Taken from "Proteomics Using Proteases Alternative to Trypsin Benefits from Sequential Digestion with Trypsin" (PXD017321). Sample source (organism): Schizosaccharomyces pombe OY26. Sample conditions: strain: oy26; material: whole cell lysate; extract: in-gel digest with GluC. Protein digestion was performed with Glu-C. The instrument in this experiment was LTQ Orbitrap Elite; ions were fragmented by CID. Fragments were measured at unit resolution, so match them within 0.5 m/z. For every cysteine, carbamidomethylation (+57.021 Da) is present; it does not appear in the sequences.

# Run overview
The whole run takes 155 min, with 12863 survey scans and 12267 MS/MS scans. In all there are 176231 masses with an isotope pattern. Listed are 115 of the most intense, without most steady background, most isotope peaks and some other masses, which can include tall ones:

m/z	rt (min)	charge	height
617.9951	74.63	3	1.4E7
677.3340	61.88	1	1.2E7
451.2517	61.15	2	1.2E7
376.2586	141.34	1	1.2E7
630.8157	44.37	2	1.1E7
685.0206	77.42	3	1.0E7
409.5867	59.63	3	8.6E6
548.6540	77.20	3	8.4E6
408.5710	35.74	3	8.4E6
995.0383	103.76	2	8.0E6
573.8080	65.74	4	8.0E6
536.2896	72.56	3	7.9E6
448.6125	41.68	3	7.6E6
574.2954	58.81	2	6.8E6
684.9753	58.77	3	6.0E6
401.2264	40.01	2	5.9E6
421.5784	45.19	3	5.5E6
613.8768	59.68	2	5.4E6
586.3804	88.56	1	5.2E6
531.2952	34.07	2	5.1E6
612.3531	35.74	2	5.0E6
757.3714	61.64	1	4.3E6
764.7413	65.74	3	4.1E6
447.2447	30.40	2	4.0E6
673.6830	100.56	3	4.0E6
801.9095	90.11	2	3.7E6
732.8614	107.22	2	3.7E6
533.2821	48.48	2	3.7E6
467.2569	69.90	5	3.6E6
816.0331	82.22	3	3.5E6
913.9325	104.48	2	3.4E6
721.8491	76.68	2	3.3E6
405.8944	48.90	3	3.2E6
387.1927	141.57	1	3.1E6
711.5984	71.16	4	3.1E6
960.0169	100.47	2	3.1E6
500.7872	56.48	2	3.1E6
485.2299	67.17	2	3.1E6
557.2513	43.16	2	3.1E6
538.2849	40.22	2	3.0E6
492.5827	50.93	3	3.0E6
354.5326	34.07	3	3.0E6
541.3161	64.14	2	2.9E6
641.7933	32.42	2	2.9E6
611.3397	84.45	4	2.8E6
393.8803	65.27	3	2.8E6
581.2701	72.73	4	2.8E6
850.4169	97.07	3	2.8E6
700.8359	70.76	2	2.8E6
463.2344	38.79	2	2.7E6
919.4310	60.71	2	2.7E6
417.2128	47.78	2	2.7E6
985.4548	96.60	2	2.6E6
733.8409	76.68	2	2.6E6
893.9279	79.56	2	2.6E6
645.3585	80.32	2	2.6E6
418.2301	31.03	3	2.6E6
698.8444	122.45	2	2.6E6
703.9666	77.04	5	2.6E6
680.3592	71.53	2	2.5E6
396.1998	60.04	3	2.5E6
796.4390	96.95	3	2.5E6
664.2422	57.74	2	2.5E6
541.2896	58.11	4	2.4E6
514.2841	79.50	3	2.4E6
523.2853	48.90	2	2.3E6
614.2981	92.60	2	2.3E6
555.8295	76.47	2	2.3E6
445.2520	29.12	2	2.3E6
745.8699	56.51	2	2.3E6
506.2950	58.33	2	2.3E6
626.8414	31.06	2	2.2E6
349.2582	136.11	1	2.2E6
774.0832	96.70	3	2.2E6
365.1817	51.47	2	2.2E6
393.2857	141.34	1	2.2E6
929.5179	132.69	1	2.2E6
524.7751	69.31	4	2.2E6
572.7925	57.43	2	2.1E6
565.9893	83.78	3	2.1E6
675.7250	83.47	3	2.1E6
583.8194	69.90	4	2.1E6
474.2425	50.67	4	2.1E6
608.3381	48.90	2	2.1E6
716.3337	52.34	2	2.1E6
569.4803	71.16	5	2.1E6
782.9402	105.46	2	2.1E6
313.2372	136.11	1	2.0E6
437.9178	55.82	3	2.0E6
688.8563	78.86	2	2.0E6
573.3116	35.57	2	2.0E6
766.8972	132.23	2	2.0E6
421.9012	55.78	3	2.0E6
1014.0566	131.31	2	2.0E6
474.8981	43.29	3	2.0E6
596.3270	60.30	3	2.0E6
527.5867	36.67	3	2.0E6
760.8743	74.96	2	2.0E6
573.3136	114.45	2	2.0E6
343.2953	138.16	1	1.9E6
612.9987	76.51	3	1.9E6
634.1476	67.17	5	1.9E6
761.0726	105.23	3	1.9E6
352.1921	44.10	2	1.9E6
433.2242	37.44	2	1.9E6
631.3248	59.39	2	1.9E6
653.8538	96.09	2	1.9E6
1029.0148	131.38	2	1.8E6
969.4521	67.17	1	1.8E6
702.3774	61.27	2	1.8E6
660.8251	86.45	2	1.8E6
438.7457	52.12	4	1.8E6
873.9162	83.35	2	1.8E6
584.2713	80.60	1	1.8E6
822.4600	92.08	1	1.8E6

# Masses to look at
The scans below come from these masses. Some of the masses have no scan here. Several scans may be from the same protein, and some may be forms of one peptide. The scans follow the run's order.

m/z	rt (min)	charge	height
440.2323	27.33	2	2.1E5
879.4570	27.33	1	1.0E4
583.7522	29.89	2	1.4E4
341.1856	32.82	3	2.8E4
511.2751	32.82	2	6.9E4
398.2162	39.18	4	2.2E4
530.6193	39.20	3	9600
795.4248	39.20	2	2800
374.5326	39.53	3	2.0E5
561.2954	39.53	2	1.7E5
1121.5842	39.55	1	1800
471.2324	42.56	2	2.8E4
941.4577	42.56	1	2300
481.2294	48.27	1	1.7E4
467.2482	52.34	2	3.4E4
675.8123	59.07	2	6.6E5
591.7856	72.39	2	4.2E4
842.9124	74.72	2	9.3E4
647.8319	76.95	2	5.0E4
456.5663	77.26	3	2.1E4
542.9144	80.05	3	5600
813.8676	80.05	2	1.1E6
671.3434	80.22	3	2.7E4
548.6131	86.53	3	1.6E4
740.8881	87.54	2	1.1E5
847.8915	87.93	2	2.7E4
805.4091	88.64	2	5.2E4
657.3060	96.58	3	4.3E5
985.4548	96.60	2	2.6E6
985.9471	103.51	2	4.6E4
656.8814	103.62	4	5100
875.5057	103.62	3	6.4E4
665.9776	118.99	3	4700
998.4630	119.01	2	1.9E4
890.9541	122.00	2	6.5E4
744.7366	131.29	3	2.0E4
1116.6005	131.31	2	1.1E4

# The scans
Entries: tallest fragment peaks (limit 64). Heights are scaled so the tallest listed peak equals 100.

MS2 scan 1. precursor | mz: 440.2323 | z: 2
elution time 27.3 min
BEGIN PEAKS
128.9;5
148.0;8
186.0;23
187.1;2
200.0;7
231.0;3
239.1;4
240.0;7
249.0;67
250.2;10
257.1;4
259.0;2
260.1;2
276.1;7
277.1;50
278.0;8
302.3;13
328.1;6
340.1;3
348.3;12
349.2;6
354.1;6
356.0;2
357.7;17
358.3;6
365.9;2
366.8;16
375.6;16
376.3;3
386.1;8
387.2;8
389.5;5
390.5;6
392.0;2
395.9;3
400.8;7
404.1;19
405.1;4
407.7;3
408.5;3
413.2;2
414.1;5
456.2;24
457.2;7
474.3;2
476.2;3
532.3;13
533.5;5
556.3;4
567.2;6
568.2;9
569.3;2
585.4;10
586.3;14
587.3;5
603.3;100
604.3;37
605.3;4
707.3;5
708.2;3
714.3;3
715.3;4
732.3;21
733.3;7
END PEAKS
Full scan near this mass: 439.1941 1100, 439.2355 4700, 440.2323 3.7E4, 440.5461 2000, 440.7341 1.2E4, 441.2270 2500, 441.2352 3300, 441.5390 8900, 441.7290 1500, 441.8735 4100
Annotated peaks: 148.0 [y1] | 249.0 [a2] | 276.1 [y2] | 277.1 [b2] | 302.3 [y5 2+] | 357.7 [y6-H2O 2+ or b6-H2O 2+] | 366.8 [y6 2+ or b6 2+] | 386.1 [y3-H2O] | 387.2 [y3-NH3] | 404.1 [y3] | 405.1 [y3 iso1] | 476.2 [b4] | 532.3 [y4] | 533.5 [y4 iso1] | 585.4 [y5-H2O] | 586.3 [y5-NH3 or b5-H2O] | 603.3 [y5] | 732.3 [y6 or b6]
Hits:
- FEAKQKE | 99%

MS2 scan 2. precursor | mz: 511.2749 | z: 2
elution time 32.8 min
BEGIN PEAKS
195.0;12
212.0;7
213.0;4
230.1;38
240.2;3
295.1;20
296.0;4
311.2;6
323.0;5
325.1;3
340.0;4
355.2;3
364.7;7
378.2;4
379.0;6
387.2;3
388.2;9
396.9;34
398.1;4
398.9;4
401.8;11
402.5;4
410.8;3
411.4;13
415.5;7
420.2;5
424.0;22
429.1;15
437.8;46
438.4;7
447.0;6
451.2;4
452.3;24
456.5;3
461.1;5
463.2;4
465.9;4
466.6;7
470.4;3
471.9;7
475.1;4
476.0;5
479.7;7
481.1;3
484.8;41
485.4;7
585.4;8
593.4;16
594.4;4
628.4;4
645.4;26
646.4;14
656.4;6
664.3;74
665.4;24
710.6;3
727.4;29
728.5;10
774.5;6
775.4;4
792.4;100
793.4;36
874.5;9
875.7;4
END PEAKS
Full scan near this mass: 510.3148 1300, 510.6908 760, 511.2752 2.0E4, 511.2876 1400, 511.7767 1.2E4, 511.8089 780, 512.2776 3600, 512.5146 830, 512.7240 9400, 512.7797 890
Annotated peaks: 230.1 [b2] | 295.1 [y2] | 396.9 [y7 2+] | 429.1 [b4] | 437.8 [b8 2+] | 585.4 [b5] | 593.4 [y5] | 594.4 [y5 iso1] | 628.4 [a6] | 656.4 [b6] | 664.3 [y6] | 665.4 [y6 iso1] | 727.4 [b7] | 728.5 [b7 iso1] | 774.5 [y7-H2O] | 792.4 [y7] | 793.4 [y7 iso1] | 874.5 [b8]
Hits:
- TQKARAAFE | 99%

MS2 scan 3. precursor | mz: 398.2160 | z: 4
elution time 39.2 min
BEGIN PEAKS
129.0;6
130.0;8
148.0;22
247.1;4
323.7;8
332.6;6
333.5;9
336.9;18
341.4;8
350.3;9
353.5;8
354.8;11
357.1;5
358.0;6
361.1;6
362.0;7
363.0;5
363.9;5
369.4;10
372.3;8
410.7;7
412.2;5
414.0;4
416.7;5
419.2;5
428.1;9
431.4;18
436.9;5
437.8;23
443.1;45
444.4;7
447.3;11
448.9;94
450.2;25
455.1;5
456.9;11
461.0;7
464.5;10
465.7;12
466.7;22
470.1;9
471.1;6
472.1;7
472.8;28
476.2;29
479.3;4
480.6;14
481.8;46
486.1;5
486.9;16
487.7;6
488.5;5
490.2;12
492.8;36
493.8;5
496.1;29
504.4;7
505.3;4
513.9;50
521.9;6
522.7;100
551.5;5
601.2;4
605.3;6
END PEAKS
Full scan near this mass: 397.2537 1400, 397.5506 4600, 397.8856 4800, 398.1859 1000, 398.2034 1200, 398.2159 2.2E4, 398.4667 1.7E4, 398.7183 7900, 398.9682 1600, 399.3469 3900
Annotated peaks: 148.0 [y1] | 247.1 [y2] | 354.8 [b6-H2O 2+] | 358.0 [b3] | 428.1 [b7 2+] | 448.9 [b11 3+] | 450.2 [y11 3+] | 481.8 [b12 3+] | 492.8 [y12 3+] | 605.3 [y5]
Hits:
- NKDRLVKMSRDVE | 90%

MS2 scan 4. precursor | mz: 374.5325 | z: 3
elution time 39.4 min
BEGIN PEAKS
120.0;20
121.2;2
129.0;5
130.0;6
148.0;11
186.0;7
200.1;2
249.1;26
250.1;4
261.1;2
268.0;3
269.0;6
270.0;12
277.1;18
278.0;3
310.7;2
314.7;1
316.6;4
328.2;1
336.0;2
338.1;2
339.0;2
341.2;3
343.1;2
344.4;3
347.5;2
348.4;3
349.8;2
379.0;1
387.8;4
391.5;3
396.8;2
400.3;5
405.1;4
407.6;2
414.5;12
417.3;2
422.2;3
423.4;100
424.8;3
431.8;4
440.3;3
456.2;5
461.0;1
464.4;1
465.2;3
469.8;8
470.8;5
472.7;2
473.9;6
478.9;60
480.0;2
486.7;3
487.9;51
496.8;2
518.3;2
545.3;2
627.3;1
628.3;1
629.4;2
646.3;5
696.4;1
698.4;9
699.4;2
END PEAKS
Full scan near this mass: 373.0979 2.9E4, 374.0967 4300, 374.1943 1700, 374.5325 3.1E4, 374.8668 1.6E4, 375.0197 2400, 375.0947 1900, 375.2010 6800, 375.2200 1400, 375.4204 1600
Against scan 1, the neutral mass is about 242.13 Da heavier. Shared peaks include that scan's b2 and y1. Shifted by that mass, divided by the ion's charge: scan 1's y3 to 646.3 (y5 here), y5 2+ to 423.4 (y7 2+ here).
Annotated peaks: 120.0 [Imm-F] | 148.0 [y1] | 249.1 [a2] | 277.1 [b2] | 387.8 [y6 2+] | 414.5 [y7-H2O 2+] | 423.4 [y7 2+] | 478.9 [b8-H2O 2+ or y8-H2O 2+] | 487.9 [y8 2+ or b8 2+] | 646.3 [y5]
Hits:
- FEAKQKELE | 99%

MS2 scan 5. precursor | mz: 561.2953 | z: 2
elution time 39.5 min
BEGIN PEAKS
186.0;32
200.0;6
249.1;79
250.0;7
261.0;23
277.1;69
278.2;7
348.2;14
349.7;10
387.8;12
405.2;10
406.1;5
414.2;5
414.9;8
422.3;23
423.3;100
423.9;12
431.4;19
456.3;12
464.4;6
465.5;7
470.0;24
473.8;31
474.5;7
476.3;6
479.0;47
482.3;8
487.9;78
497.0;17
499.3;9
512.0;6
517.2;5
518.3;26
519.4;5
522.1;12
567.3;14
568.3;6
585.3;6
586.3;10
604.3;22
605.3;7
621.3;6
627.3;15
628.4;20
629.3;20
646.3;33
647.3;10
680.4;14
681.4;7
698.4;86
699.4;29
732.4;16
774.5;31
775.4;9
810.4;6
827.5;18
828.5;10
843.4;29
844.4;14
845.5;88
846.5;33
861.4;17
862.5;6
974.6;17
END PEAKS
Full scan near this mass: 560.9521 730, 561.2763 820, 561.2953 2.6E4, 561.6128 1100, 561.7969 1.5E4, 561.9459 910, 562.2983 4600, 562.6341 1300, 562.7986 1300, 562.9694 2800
The same neutral mass as scan 4, in a different charge state and at about the same time. Shared peaks include that scan's b2, y5, y6 2+ and y7 2+.
Annotated peaks: 249.1 [a2] | 261.0 [y2] | 277.1 [b2] | 348.2 [b3] | 387.8 [y6 2+] | 414.2 [y7-H2O 2+] | 423.3 [y7 2+] | 431.4 [b7 2+] | 476.3 [b4] | 487.9 [y8 2+ or b8 2+] | 518.3 [y4] | 519.4 [y4 iso1] | 586.3 [b5-H2O] | 604.3 [b5] | 605.3 [b5 iso1] | 629.3 [y5-NH3] | 646.3 [y5] | 647.3 [y5 iso1] | 732.4 [b6] | 774.5 [y6] | 775.4 [y6 iso1] | 827.5 [y7-H2O] | 843.4 [b7-H2O] | 845.5 [y7] | 846.5 [y7 iso1] | 861.4 [b7] | 862.5 [b7 iso1] | 974.6 [y8 or b8]
Hits:
- FEAKQKELE | 99%

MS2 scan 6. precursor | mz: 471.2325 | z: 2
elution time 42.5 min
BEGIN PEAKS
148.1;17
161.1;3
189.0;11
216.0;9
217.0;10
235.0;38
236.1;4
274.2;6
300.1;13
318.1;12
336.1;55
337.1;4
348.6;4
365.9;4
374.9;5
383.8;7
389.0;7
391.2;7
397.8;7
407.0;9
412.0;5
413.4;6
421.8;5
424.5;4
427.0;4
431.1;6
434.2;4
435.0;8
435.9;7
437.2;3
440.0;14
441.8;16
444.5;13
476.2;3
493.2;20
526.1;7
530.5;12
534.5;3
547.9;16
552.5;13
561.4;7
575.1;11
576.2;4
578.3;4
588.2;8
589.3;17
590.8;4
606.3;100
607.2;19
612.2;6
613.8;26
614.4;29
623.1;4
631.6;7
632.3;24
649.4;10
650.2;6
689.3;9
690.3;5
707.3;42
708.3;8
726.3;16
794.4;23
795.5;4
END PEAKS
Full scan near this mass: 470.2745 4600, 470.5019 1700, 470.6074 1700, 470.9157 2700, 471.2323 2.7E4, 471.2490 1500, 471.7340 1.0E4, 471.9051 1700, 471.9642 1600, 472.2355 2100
Annotated peaks: 148.1 [y1] | 216.0 [b2] | 235.0 [y2] | 318.1 [y3-H2O] | 336.1 [y3] | 476.2 [b4-NH3] | 493.2 [b4] | 578.3 [a5] | 588.2 [b5-H2O] | 589.3 [b5-NH3] | 606.3 [b5] | 607.2 [b5 iso1] | 612.2 [y5] | 689.3 [b6-H2O] | 707.3 [b6] | 708.3 [b6 iso1] | 726.3 [y6] | 794.4 [b7] | 795.5 [b7 iso1]
Hits:
- SKNYITSE | 99%

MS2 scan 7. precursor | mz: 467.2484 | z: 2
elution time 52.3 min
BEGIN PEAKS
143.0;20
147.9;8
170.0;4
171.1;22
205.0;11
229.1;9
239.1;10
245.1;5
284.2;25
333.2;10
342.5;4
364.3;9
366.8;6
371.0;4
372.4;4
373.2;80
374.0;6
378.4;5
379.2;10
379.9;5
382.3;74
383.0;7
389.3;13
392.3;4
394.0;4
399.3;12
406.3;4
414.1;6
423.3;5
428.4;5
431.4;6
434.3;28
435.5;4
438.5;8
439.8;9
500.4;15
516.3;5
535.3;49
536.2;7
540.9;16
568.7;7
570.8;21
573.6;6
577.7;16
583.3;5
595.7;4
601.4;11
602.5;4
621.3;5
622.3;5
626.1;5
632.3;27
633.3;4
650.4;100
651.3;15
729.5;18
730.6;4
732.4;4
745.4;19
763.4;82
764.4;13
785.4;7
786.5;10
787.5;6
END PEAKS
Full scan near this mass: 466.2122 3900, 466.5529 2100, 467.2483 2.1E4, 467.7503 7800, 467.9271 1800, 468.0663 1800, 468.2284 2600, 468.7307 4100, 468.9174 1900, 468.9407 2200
Annotated peaks: 171.1 [b2] | 205.0 [y2] | 284.2 [b3] | 333.2 [y3] | 373.2 [y7-H2O 2+] | 382.3 [y7 2+] | 399.3 [b4] | 434.3 [y4] | 500.4 [b5] | 535.3 [y5] | 536.2 [y5 iso1] | 583.3 [b6-H2O] | 601.4 [b6] | 602.5 [b6 iso1] | 632.3 [y6-H2O] | 650.4 [y6] | 651.3 [y6 iso1] | 729.5 [b7] | 730.6 [b7 iso1] | 745.4 [y7-H2O] | 763.4 [y7] | 764.4 [y7 iso1] | 786.5 [b8] | 787.5 [b8 iso1]
Hits:
- GIIDTTKGE | 99%

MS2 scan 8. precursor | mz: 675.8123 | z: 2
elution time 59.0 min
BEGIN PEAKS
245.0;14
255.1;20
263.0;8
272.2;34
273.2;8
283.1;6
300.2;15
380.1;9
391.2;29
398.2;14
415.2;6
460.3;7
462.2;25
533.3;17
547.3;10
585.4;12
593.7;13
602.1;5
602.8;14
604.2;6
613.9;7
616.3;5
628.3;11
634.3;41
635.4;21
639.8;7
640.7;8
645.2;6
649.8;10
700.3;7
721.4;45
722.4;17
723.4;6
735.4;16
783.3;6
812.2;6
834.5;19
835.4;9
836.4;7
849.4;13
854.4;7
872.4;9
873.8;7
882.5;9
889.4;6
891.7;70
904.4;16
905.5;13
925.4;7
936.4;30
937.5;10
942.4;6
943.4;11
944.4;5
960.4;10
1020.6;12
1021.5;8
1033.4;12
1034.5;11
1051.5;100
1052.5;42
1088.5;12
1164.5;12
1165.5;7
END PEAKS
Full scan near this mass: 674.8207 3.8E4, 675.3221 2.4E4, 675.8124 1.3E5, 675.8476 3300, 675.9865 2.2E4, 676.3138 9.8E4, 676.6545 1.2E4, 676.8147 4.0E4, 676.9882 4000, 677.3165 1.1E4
Annotated peaks: 245.0 [y2-H2O] | 263.0 [y2] | 272.2 [a2] | 300.2 [b2] | 391.2 [y3] | 415.2 [b3] | 462.2 [y4] | 533.3 [y5] | 634.3 [y6] | 635.4 [y6 iso1] | 700.3 [b6-NH3] | 735.4 [y7] | 849.4 [y8] | 872.4 [b8-NH3] | 889.4 [b8] | 936.4 [y9] | 937.5 [y9 iso1] | 942.4 [b9-H2O] | 943.4 [b9-NH3] | 944.4 [b9-NH3 iso1] | 960.4 [b9] | 1033.4 [y10-H2O] | 1051.5 [y10] | 1052.5 [y10 iso1] | 1088.5 [b10] | 1164.5 [y11] | 1165.5 [y11 iso1]
Hits:
- WLDSNTTAAKDE | 99%

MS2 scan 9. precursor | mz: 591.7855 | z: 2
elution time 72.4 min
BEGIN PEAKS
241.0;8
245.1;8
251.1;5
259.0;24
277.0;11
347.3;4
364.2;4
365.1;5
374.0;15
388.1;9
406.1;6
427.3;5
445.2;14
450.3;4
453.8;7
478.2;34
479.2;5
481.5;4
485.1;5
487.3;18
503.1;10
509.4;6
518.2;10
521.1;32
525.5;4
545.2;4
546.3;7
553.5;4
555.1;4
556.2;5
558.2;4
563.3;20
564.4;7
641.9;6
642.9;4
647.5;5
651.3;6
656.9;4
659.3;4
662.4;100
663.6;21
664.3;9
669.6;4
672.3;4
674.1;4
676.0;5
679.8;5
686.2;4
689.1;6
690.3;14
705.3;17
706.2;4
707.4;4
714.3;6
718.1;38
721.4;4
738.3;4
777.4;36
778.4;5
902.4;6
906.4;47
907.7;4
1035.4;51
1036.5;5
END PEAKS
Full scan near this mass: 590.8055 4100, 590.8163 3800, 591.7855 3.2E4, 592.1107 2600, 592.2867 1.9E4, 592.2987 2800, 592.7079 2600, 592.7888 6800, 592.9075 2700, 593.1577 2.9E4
Annotated peaks: 251.1 [b2] | 259.0 [y2-H2O] | 277.0 [y2] | 365.1 [b3] | 388.1 [y3-H2O] | 406.1 [y3] | 450.3 [a4] | 478.2 [b4] | 479.2 [b4 iso1] | 503.1 [y4-H2O] | 518.2 [b9 2+] | 521.1 [y4] | 662.4 [b6] | 663.6 [b6 iso1] | 705.3 [y6] | 706.2 [y6 iso1] | 777.4 [b7] | 778.4 [b7 iso1] | 906.4 [b8] | 1035.4 [b9] | 1036.5 [b9 iso1]
Hits:
- HLNILADEEE | 99%

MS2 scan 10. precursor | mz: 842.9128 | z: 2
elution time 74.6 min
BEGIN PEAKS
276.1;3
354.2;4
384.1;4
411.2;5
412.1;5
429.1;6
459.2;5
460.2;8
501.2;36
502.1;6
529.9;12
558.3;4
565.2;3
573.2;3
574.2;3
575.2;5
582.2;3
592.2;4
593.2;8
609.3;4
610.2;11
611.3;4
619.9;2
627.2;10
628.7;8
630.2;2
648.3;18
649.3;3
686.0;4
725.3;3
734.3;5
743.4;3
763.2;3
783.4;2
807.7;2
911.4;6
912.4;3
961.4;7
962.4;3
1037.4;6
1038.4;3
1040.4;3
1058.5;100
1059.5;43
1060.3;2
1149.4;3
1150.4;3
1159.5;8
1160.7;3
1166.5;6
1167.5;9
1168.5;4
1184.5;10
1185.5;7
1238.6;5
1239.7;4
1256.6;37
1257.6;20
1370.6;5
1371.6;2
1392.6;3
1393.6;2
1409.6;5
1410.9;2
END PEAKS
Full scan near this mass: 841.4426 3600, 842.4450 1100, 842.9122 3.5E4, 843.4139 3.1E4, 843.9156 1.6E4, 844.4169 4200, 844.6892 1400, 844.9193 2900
Annotated peaks: 276.1 [y2] | 411.2 [b4-H2O] | 429.1 [b4] | 501.2 [y5] | 502.1 [y5 iso1] | 529.9 [y10 2+] | 609.3 [b6-H2O] | 610.2 [b6-NH3] | 611.3 [b6-NH3 iso1] | 627.2 [b6] | 628.7 [y12 2+] | 630.2 [y6-H2O] | 648.3 [y6] | 649.3 [y6 iso1] | 763.2 [y7] | 961.4 [y9] | 962.4 [y9 iso1] | 1037.4 [b10] | 1038.4 [b10 iso1] | 1040.4 [y10-H2O] | 1058.5 [y10] | 1059.5 [y10 iso1] | 1159.5 [y11] | 1160.7 [y11 iso1] | 1166.5 [b11-H2O] | 1167.5 [b11-NH3] | 1168.5 [b11-NH3 iso1] | 1184.5 [b11] | 1185.5 [b11 iso1] | 1238.6 [y12-H2O] | 1239.7 [y12-H2O iso1] | 1256.6 [y12] | 1257.6 [y12 iso1] | 1370.6 [y13] | 1371.6 [y13 iso1] | 1392.6 [b14-NH3] | 1393.6 [b14-NH3 iso1] | 1409.6 [b14]
Hits:
- SLNNPTPPTDFPGAKE | 99%

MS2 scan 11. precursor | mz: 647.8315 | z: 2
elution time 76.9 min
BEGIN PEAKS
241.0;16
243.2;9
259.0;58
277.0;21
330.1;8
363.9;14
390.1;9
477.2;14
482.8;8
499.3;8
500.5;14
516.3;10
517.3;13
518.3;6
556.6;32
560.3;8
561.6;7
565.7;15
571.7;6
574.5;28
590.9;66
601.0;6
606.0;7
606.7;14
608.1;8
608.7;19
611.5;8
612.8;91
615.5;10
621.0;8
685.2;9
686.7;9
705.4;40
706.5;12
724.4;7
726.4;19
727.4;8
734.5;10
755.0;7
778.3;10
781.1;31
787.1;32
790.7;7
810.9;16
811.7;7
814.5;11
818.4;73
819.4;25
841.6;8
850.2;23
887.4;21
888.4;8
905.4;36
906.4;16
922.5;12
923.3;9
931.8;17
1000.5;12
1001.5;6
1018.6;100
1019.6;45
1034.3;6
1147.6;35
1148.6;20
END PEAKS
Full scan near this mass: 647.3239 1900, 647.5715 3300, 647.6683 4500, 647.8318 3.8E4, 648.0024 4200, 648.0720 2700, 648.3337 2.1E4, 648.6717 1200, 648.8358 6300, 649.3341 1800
Annotated peaks: 277.0 [y2] | 390.1 [y3] | 477.2 [y4] | 499.3 [b5-H2O] | 517.3 [b5] | 705.4 [b7] | 706.5 [b7 iso1] | 778.3 [y7] | 818.4 [b8] | 819.4 [b8 iso1] | 887.4 [b9-H2O] | 905.4 [b9] | 906.4 [b9 iso1] | 1000.5 [b10-H2O] | 1018.6 [b10] | 1019.6 [b10 iso1] | 1147.6 [b11] | 1148.6 [b11 iso1]
Hits:
- KLSSTGMLSIEE | 99%

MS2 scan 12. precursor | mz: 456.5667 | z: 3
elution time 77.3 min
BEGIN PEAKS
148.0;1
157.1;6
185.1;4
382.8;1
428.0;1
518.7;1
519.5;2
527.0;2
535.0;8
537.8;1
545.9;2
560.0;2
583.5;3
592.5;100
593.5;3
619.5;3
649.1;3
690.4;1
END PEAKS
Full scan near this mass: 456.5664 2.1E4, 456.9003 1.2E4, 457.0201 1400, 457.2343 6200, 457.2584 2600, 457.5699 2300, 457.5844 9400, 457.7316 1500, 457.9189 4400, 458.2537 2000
Annotated peaks: 157.1 [a2] | 185.1 [b2] | 535.0 [y8 2+] | 583.5 [y9-H2O 2+] | 592.5 [y9 2+] | 649.1 [y10 2+]
Hits:
- AIDYSKWDKLE | 99%

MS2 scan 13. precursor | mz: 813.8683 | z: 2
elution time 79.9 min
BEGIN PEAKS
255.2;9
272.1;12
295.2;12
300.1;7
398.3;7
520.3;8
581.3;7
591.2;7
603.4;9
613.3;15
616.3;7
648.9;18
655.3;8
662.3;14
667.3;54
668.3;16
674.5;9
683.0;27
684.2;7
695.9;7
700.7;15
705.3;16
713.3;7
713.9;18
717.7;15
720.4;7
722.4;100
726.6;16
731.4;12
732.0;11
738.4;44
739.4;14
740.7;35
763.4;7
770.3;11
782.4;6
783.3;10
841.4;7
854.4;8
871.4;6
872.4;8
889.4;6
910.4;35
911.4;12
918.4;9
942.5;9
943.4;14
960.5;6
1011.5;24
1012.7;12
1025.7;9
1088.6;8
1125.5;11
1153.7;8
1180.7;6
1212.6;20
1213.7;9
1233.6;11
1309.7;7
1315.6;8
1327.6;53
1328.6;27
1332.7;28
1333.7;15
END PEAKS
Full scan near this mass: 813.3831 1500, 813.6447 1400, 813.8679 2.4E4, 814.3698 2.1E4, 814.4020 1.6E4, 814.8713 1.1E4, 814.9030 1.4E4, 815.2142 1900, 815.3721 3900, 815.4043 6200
Relative to scan 8, the neutral mass is about 276.11 Da heavier. Recurring here: that scan's b2, b8, b9 and b10. Shifted by that mass: scan 8's y3 to 667.3 (y5 here), y4 to 738.4 (y6 here), y6 to 910.4 (y8 here), y7 to 1011.5 (y9 here), y8 to 1125.5 (y10 here).
Annotated peaks: 272.1 [a2] | 295.2 [y2] | 300.1 [b2] | 398.3 [b3-NH3] | 616.3 [b5] | 655.3 [y12-H2O 2+] | 667.3 [y5] | 668.3 [y5 iso1] | 720.4 [y6-H2O] | 738.4 [y6] | 739.4 [y6 iso1] | 740.7 [b13 2+] | 871.4 [b8-H2O] | 872.4 [b8-NH3] | 889.4 [b8] | 910.4 [y8] | 911.4 [y8 iso1] | 942.5 [b9-H2O] | 943.4 [b9-NH3] | 960.5 [b9] | 1011.5 [y9] | 1012.7 [y9 iso1] | 1088.6 [b10] | 1125.5 [y10] | 1212.6 [y11] | 1213.7 [y11 iso1] | 1309.7 [y12-H2O] | 1315.6 [b12-NH3] | 1327.6 [y12] | 1328.6 [y12 iso1] | 1332.7 [b12] | 1333.7 [b12 iso1]
Hits:
- WLDSNTTAAKDEFE | 99%

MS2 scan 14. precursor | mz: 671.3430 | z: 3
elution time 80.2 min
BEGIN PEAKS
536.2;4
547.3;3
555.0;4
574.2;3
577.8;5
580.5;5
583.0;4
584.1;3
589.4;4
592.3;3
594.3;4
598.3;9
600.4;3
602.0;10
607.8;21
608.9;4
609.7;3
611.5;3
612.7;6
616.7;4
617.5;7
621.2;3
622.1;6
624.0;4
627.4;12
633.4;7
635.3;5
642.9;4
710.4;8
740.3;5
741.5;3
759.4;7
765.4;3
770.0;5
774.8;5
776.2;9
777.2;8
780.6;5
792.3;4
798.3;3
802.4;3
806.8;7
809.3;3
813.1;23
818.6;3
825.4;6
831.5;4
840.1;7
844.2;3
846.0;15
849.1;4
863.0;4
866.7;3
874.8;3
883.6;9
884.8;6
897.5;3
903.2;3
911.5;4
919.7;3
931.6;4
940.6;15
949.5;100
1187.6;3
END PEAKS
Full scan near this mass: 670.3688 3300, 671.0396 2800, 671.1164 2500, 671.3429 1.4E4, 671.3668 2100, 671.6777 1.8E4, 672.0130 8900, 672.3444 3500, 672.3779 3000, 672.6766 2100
Annotated peaks: 825.4 [y7] | 883.6 [b16 2+] | 1187.6 [b11]
Hits:
- (-17.03)-QVASKDKYNAVYKSLSMP | 50%

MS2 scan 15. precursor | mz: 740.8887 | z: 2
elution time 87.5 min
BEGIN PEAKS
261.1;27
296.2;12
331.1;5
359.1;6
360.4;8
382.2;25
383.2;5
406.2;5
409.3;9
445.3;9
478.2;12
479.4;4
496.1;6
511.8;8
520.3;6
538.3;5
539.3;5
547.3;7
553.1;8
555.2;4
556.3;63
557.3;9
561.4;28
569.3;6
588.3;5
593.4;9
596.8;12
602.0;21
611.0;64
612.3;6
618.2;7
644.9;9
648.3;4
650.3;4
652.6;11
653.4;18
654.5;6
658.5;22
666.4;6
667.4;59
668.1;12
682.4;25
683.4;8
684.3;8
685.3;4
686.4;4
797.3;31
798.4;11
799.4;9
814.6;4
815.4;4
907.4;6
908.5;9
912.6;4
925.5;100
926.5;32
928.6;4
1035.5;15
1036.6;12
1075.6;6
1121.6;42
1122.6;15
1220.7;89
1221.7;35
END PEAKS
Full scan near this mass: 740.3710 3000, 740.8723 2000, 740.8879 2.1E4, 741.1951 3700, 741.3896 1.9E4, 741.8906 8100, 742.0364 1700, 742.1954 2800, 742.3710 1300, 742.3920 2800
Annotated peaks: 261.1 [y2] | 360.4 [y3] | 406.2 [b4] | 511.8 [b9 2+] | 538.3 [y5-H2O] | 539.3 [y5-NH3] | 556.3 [y5] | 557.3 [y5 iso1] | 561.4 [b10 2+] | 569.3 [b5] | 593.4 [y10-H2O 2+] | 611.0 [b11 2+] | 666.4 [y6-H2O] | 667.4 [b12 2+ or y6-NH3] | 682.4 [b6] | 683.4 [b6 iso1] | 684.3 [y6] | 685.3 [y6 iso1] | 797.3 [b7] | 798.4 [b7 iso1] | 799.4 [y7] | 907.4 [b8-H2O] | 908.5 [b8-NH3] | 912.6 [y8] | 925.5 [b8] | 926.5 [b8 iso1] | 1075.6 [y9] | 1121.6 [b10] | 1122.6 [b10 iso1] | 1220.7 [b11] | 1221.7 [b11 iso1]
Hits:
- GGYKYLDQPVVLE | 99%

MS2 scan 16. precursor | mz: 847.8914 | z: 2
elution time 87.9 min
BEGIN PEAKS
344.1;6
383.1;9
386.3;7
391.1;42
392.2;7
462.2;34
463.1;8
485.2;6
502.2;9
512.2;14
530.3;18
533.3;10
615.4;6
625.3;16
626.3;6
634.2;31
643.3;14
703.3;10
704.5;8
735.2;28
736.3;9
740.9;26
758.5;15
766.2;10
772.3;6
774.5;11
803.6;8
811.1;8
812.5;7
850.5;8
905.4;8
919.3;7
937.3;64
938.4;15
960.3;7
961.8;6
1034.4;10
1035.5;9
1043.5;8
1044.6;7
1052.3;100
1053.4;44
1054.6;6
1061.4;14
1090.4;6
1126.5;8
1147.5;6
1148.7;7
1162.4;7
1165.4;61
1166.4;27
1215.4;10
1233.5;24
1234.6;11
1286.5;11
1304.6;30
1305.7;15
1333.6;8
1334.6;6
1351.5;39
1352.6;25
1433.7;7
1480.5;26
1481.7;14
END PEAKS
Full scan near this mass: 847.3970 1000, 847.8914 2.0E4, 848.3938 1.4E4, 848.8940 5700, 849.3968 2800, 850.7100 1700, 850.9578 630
Relative to scan 8, this peptide measures about 344.16 Da heavier. The peaks in common include scan 8's y3, y4, y5, y6 and y7. Moved by the same mass: scan 8's b8 to 1233.5 (b11 here), b9 to 1304.6 (b12 here).
Annotated peaks: 344.1 [b3] | 391.1 [y3] | 392.2 [y3 iso1] | 462.2 [y4] | 463.1 [y4 iso1] | 502.2 [a4] | 512.2 [b4-H2O] | 530.3 [b4] | 533.3 [y5] | 615.4 [a5] | 625.3 [b5-H2O] | 626.3 [b5-H2O iso1] | 634.2 [y6] | 643.3 [b5] | 735.2 [y7] | 736.3 [y7 iso1] | 740.9 [y13 2+] | 758.5 [b6] | 774.5 [b14 2+] | 919.3 [y9-H2O] | 937.3 [y9] | 938.4 [y9 iso1] | 960.3 [b8] | 1034.4 [y10-H2O] | 1043.5 [b9-H2O] | 1052.3 [y10] | 1053.4 [y10 iso1] | 1061.4 [b9] | 1147.5 [y11-H2O] | 1162.4 [b10] | 1165.4 [y11] | 1166.4 [y11 iso1] | 1215.4 [b11-H2O] | 1233.5 [b11] | 1234.6 [b11 iso1] | 1286.5 [b12-H2O] | 1304.6 [b12] | 1305.7 [b12 iso1] | 1333.6 [y12-H2O] | 1334.6 [y12-H2O iso1] | 1351.5 [y12] | 1352.6 [y12 iso1] | 1480.5 [y13] | 1481.7 [y13 iso1]
Hits:
- TIEWLDSN(+0.98)TTAAKDE | 98%

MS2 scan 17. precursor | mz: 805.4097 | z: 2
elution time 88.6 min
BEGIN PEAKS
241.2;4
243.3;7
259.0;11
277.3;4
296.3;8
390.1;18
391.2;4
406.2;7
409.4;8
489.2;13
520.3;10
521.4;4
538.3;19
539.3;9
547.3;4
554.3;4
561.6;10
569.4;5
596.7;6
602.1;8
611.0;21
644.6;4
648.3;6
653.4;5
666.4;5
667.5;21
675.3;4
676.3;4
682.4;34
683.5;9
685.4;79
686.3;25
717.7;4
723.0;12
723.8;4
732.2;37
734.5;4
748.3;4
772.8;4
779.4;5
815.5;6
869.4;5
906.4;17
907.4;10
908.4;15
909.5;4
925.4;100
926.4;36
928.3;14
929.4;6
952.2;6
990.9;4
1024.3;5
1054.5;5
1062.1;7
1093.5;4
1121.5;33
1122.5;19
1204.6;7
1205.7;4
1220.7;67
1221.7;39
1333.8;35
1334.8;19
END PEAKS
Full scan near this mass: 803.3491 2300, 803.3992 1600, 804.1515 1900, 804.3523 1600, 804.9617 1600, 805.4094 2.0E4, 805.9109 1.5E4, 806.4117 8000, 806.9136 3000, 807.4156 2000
Compared with scan 15, this peptide measures about 129.04 Da heavier. Recurring here: scan 15's b4, b5, b6, b8, b10, b11 and b11 2+. Moved by the same mass: that scan's y2 to 390.1 (y3 here), y3 to 489.2 (y4 here), y5 to 685.4 (y6 here), y7 to 928.3 (y8 here), y9 to 1204.6 (y10 here).
Annotated peaks: 259.0 [y2-H2O] | 390.1 [y3] | 391.2 [y3 iso1] | 406.2 [b4] | 489.2 [y4] | 569.4 [b5] | 611.0 [b11 2+] | 682.4 [b6] | 683.5 [b6 iso1] | 685.4 [y6] | 686.3 [y6 iso1] | 723.0 [b13-H2O 2+] | 732.2 [b13 2+] | 748.3 [y12 2+] | 779.4 [b7-H2O] | 908.4 [b8-NH3] | 909.5 [b8-NH3 iso1] | 925.4 [b8] | 926.4 [b8 iso1] | 928.3 [y8] | 929.4 [y8 iso1] | 1121.5 [b10] | 1122.5 [b10 iso1] | 1204.6 [y10] | 1205.7 [y10 iso1] | 1220.7 [b11] | 1221.7 [b11 iso1] | 1333.8 [b12] | 1334.8 [b12 iso1]
Hits:
- GGYKYLDQPVVLEE | 99%

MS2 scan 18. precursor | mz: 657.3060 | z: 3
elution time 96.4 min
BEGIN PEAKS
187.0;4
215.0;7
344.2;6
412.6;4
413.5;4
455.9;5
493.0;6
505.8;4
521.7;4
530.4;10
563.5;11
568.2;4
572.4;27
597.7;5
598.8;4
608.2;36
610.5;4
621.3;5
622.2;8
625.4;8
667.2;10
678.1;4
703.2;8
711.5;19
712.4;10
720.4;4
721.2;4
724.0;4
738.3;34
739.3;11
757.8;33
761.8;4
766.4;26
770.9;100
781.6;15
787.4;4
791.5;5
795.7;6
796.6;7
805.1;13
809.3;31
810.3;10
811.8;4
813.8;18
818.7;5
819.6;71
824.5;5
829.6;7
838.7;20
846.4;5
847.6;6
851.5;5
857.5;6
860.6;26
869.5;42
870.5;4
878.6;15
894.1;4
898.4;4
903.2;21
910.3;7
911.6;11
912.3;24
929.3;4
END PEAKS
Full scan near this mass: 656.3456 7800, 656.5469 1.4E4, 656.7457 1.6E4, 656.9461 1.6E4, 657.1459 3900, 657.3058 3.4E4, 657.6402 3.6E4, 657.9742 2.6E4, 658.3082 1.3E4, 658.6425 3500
Against scan 13, the neutral mass is about 343.17 Da heavier. Shared peaks include that scan's y5, y6 and y8. Moved by the same mass, divided by the ion's charge: scan 13's b13 2+ to 912.3 (b16 2+ here).
Annotated peaks: 187.0 [a2] | 215.0 [b2] | 344.2 [b3] | 530.4 [b4 or b9 2+] | 563.5 [y10 2+] | 572.4 [b10-H2O 2+] | 625.4 [b5-H2O] | 667.2 [y5] | 720.4 [y6-H2O] | 738.3 [y6] | 739.3 [y6 iso1] | 805.1 [y14-H2O 2+] | 809.3 [y7] | 810.3 [y7 iso1] | 813.8 [y14 2+] | 838.7 [b15 2+] | 869.5 [y15-H2O 2+] | 878.6 [y15 2+] | 910.3 [y8] | 912.3 [b16 2+]
Hits:
- TIEWLDSNTTAAKDEFE | 99%

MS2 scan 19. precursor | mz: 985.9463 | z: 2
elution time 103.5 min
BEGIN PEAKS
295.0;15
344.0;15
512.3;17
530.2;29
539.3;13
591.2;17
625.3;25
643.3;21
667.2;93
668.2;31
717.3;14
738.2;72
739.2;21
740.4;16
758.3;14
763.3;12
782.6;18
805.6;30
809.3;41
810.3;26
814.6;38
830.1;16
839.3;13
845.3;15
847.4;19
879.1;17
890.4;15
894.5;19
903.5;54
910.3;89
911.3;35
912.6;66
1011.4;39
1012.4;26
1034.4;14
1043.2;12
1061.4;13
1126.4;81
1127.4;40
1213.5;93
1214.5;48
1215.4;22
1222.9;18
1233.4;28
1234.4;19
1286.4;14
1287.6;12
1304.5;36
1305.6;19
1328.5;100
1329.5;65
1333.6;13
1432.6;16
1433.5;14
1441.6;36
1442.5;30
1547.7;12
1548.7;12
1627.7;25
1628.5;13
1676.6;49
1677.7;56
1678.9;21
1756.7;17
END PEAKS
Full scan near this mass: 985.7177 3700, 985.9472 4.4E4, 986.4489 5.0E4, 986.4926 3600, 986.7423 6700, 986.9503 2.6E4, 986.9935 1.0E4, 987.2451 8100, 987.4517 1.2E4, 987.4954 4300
Against scan 18, the neutral mass is about 0.98 Da heavier. The peaks in common include scan 18's b3, b16 2+, y5, y6, y7, y8 and y15 2+.
Annotated peaks: 295.0 [y2] | 344.0 [b3] | 530.2 [b4] | 539.3 [y4] | 625.3 [b5-H2O] | 643.3 [b5] | 667.2 [y5] | 668.2 [y5 iso1] | 738.2 [y6] | 739.2 [y6 iso1] | 758.3 [b6] | 809.3 [y7] | 810.3 [y7 iso1] | 814.6 [y14 2+] | 845.3 [b7] | 879.1 [y15 2+] | 910.3 [y8] | 911.3 [y8 iso1] | 912.6 [b16 2+] | 1011.4 [y9] | 1012.4 [y9 iso1] | 1061.4 [b9] | 1126.4 [y10] | 1127.4 [y10 iso1] | 1213.5 [y11] | 1214.5 [y11 iso1] | 1233.4 [b11] | 1234.4 [b11 iso1] | 1286.4 [b12-H2O] | 1287.6 [b12-H2O iso1] | 1304.5 [b12] | 1305.6 [b12 iso1] | 1328.5 [y12] | 1329.5 [y12 iso1] | 1432.6 [b13] | 1433.5 [b13 iso1] | 1441.6 [y13] | 1442.5 [y13 iso1] | 1547.7 [b14] | 1548.7 [b14 iso1] | 1627.7 [y14] | 1676.6 [b15] | 1677.7 [b15 iso1] | 1756.7 [y15]
Hits:
- TIEWLDSN(+0.98)TTAAKDEFE | 95%

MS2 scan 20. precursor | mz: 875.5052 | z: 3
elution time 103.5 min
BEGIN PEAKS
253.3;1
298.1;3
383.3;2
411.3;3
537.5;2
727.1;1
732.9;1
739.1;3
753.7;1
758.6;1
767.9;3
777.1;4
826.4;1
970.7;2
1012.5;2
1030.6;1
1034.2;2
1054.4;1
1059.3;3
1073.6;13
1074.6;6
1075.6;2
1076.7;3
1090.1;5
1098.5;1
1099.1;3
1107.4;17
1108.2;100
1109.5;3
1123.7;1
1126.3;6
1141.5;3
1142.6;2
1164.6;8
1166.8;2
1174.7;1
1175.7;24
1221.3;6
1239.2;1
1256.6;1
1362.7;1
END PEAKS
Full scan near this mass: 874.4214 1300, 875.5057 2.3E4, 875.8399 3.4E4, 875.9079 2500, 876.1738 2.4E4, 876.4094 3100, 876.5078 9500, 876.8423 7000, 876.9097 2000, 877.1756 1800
Annotated peaks: 298.1 [b3] | 383.3 [a4] | 411.3 [b4] | 1059.3 [y21 2+] | 1073.6 [y9] | 1074.6 [y9 iso1] | 1107.4 [y22 2+] | 1164.6 [y23 2+]
Hits:
- IAIIPGGGLGAKTLSTTPFVQQVVKE | 90%

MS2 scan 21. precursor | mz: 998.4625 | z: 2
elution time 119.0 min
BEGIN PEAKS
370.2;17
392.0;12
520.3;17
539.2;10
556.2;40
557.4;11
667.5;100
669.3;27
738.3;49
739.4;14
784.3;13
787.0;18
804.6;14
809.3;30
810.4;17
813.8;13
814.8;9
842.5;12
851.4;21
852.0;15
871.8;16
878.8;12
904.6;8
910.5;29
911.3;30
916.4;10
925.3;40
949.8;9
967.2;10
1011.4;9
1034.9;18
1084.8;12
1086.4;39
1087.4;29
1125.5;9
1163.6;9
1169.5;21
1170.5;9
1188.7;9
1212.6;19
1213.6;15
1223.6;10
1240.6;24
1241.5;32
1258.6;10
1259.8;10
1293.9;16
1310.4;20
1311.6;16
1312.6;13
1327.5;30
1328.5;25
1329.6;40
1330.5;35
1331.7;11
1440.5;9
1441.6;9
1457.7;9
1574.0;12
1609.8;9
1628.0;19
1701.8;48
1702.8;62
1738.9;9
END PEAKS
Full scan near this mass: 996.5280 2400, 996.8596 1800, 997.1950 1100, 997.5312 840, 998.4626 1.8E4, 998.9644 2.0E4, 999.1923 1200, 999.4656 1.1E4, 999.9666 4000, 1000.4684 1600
Relative to scan 18, the neutral mass is about 26.01 Da heavier. Recurring here: that scan's y6, y7, y8 and y14 2+. Moved by the same mass, divided by the ion's charge: that scan's b3 to 370.2, b15 2+ to 851.4.
Annotated peaks: 370.2 [b3] | 539.2 [y4] | 556.2 [b4] | 557.4 [b4 iso1] | 669.3 [b5] | 738.3 [y6] | 739.4 [y6 iso1] | 784.3 [b6] | 787.0 [b14 2+] | 809.3 [y7] | 810.4 [y7 iso1] | 813.8 [y14 2+] | 851.4 [b15 2+] | 910.5 [y8] | 1011.4 [y9] | 1086.4 [b9] | 1087.4 [b9 iso1] | 1125.5 [y10] | 1169.5 [b10-H2O] | 1212.6 [y11] | 1213.6 [y11 iso1] | 1240.6 [b11-H2O] | 1241.5 [b11-NH3] | 1258.6 [b11] | 1310.4 [y12-NH3] | 1327.5 [y12] | 1328.5 [y12 iso1] | 1329.6 [b12] | 1330.5 [b12 iso1] | 1440.5 [y13] | 1441.6 [y13 iso1] | 1457.7 [b13] | 1701.8 [b15] | 1702.8 [b15 iso1]
Hits:
- (+26.02)-TIEWLDSNTTAAKDEFE | 90%

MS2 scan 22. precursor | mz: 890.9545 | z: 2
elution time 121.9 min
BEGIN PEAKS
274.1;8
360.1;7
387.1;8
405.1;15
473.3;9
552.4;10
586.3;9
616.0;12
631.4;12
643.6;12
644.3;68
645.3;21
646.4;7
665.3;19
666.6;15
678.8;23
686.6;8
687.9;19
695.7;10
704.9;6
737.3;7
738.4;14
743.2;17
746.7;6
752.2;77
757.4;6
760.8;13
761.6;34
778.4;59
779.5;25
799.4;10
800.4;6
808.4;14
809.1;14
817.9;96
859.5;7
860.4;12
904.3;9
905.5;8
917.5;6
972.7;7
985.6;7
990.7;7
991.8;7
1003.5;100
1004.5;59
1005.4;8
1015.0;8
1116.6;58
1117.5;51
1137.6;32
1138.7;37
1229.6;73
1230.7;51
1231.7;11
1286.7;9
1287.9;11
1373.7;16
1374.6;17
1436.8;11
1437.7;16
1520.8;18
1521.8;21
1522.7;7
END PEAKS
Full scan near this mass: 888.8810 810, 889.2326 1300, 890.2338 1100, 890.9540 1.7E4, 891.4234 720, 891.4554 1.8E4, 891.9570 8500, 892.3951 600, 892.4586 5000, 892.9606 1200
Annotated peaks: 552.4 [y5] | 644.3 [b6] | 645.3 [b6 iso1] | 665.3 [y6] | 778.4 [y7] | 779.5 [y7 iso1] | 859.5 [y8-H2O] | 904.3 [b8] | 985.6 [b9-H2O] | 1003.5 [b9] | 1004.5 [b9 iso1] | 1116.6 [b10] | 1117.5 [b10 iso1] | 1137.6 [y10] | 1229.6 [b11] | 1230.7 [b11 iso1] | 1286.7 [b12] | 1373.7 [b13] | 1374.6 [b13 iso1] | 1436.8 [y13] | 1520.8 [b14] | 1521.8 [b14 iso1]
Hits:
- KESPSDPYVLLGSFLE | 99%

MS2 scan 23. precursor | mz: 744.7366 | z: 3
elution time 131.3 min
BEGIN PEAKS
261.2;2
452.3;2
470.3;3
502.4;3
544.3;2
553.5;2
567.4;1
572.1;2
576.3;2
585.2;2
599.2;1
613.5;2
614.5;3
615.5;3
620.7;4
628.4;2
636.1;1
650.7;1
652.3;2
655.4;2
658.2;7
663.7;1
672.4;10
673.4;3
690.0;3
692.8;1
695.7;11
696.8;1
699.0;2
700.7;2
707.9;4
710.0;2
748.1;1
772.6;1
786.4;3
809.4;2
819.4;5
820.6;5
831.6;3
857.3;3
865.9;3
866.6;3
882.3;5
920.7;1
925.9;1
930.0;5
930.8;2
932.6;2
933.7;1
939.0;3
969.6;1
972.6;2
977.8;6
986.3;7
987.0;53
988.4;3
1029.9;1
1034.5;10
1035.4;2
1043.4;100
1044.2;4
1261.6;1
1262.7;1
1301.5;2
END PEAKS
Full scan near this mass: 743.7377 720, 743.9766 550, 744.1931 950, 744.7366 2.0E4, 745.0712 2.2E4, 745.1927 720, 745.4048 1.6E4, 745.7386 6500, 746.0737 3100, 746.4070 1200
Annotated peaks: 470.3 [b4] | 502.4 [y4] | 576.3 [b12-H2O 2+] | 658.2 [b6] | 672.4 [y6] | 673.4 [y6 iso1] | 695.7 [y13 2+] | 786.4 [b7] | 819.4 [y7] | 831.6 [y16 2+] | 865.9 [b17 2+] | 1034.5 [b20-NH3 2+ or b20-H2O 2+] | 1043.4 [b20 2+]
Hits:
- ENLITSQGPGTAMLFGLKLLE | 99%

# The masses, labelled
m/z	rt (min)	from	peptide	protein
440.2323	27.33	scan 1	FEAKQKE	ssa2
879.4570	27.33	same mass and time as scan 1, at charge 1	FEAKQKE	ssa2
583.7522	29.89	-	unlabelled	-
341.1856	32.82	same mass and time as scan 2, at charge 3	TQKARAAFE	cdc37
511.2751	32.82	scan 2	TQKARAAFE	cdc37
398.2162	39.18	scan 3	NKDRLVKMSRDVE	hsp3106
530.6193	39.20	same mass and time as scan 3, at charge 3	NKDRLVKMSRDVE	hsp3106
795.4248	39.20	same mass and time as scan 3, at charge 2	NKDRLVKMSRDVE	hsp3106
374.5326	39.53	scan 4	FEAKQKELE	ssa2
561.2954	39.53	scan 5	FEAKQKELE	ssa2
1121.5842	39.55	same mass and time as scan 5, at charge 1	FEAKQKELE	ssa2
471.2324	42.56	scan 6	SKNYITSE	cdc37
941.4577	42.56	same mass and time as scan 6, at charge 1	SKNYITSE	cdc37
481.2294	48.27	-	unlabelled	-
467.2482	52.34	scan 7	GIIDTTKGE	cdc37
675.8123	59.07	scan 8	WLDSNTTAAKDE	ssa2
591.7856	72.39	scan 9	HLNILADEEE	cdc37
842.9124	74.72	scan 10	SLNNPTPPTDFPGAKE	cdc37
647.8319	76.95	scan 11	KLSSTGMLSIEE	cdc37
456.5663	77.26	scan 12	AIDYSKWDKLE	cdc37
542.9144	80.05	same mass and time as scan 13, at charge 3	WLDSNTTAAKDEFE	ssa2
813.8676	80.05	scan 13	WLDSNTTAAKDEFE	ssa2
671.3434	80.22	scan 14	(-17.03)-QVASKDKYNAVYKSLSMP (only a guess)	hsp3106, if the peptide is right
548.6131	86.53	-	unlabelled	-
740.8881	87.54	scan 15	GGYKYLDQPVVLE	hsp3106
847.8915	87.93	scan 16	TIEWLDSN(+0.98)TTAAKDE	ssa2
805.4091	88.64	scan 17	GGYKYLDQPVVLEE	hsp3106
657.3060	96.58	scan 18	TIEWLDSNTTAAKDEFE	ssa2
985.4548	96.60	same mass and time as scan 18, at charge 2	TIEWLDSNTTAAKDEFE	ssa2
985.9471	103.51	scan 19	TIEWLDSN(+0.98)TTAAKDEFE	ssa2
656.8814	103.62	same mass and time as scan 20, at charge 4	IAIIPGGGLGAKTLSTTPFVQQVVKE	hsp3106
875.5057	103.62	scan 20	IAIIPGGGLGAKTLSTTPFVQQVVKE	hsp3106
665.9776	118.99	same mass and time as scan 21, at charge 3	(+26.02)-TIEWLDSNTTAAKDEFE	ssa2
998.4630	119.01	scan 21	(+26.02)-TIEWLDSNTTAAKDEFE	ssa2
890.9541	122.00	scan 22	KESPSDPYVLLGSFLE	cdc37
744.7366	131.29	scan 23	ENLITSQGPGTAMLFGLKLLE	hsp3106
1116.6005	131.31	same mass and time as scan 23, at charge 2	ENLITSQGPGTAMLFGLKLLE	hsp3106

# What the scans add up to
- Scans 1, 4, 5, 8, 13, 16, 18, 19 and 21: 6 peptides of Probable heat shock protein ssa2 (ssa2, O59855). These scans cover residues 575-598 of its 647 residues.
- Scans 2, 6, 7, 9, 10, 11, 12 and 22: 8 peptides of Hsp90 co-chaperone Cdc37 (cdc37, O94740). These scans cover residues 2-12, 75-90, 165-172, 206-221, 271-280, 396-404 and 440-460 of its 466 residues.
- Scans 3, 15, 17, 20 and 23: 5 peptides of Glutathione-independent glyoxalase DJ-1 (hsp3106, Q10356). These scans cover residues 39-51, 73-98 and 140-173 of its 191 residues. Scan 14 may belong here too.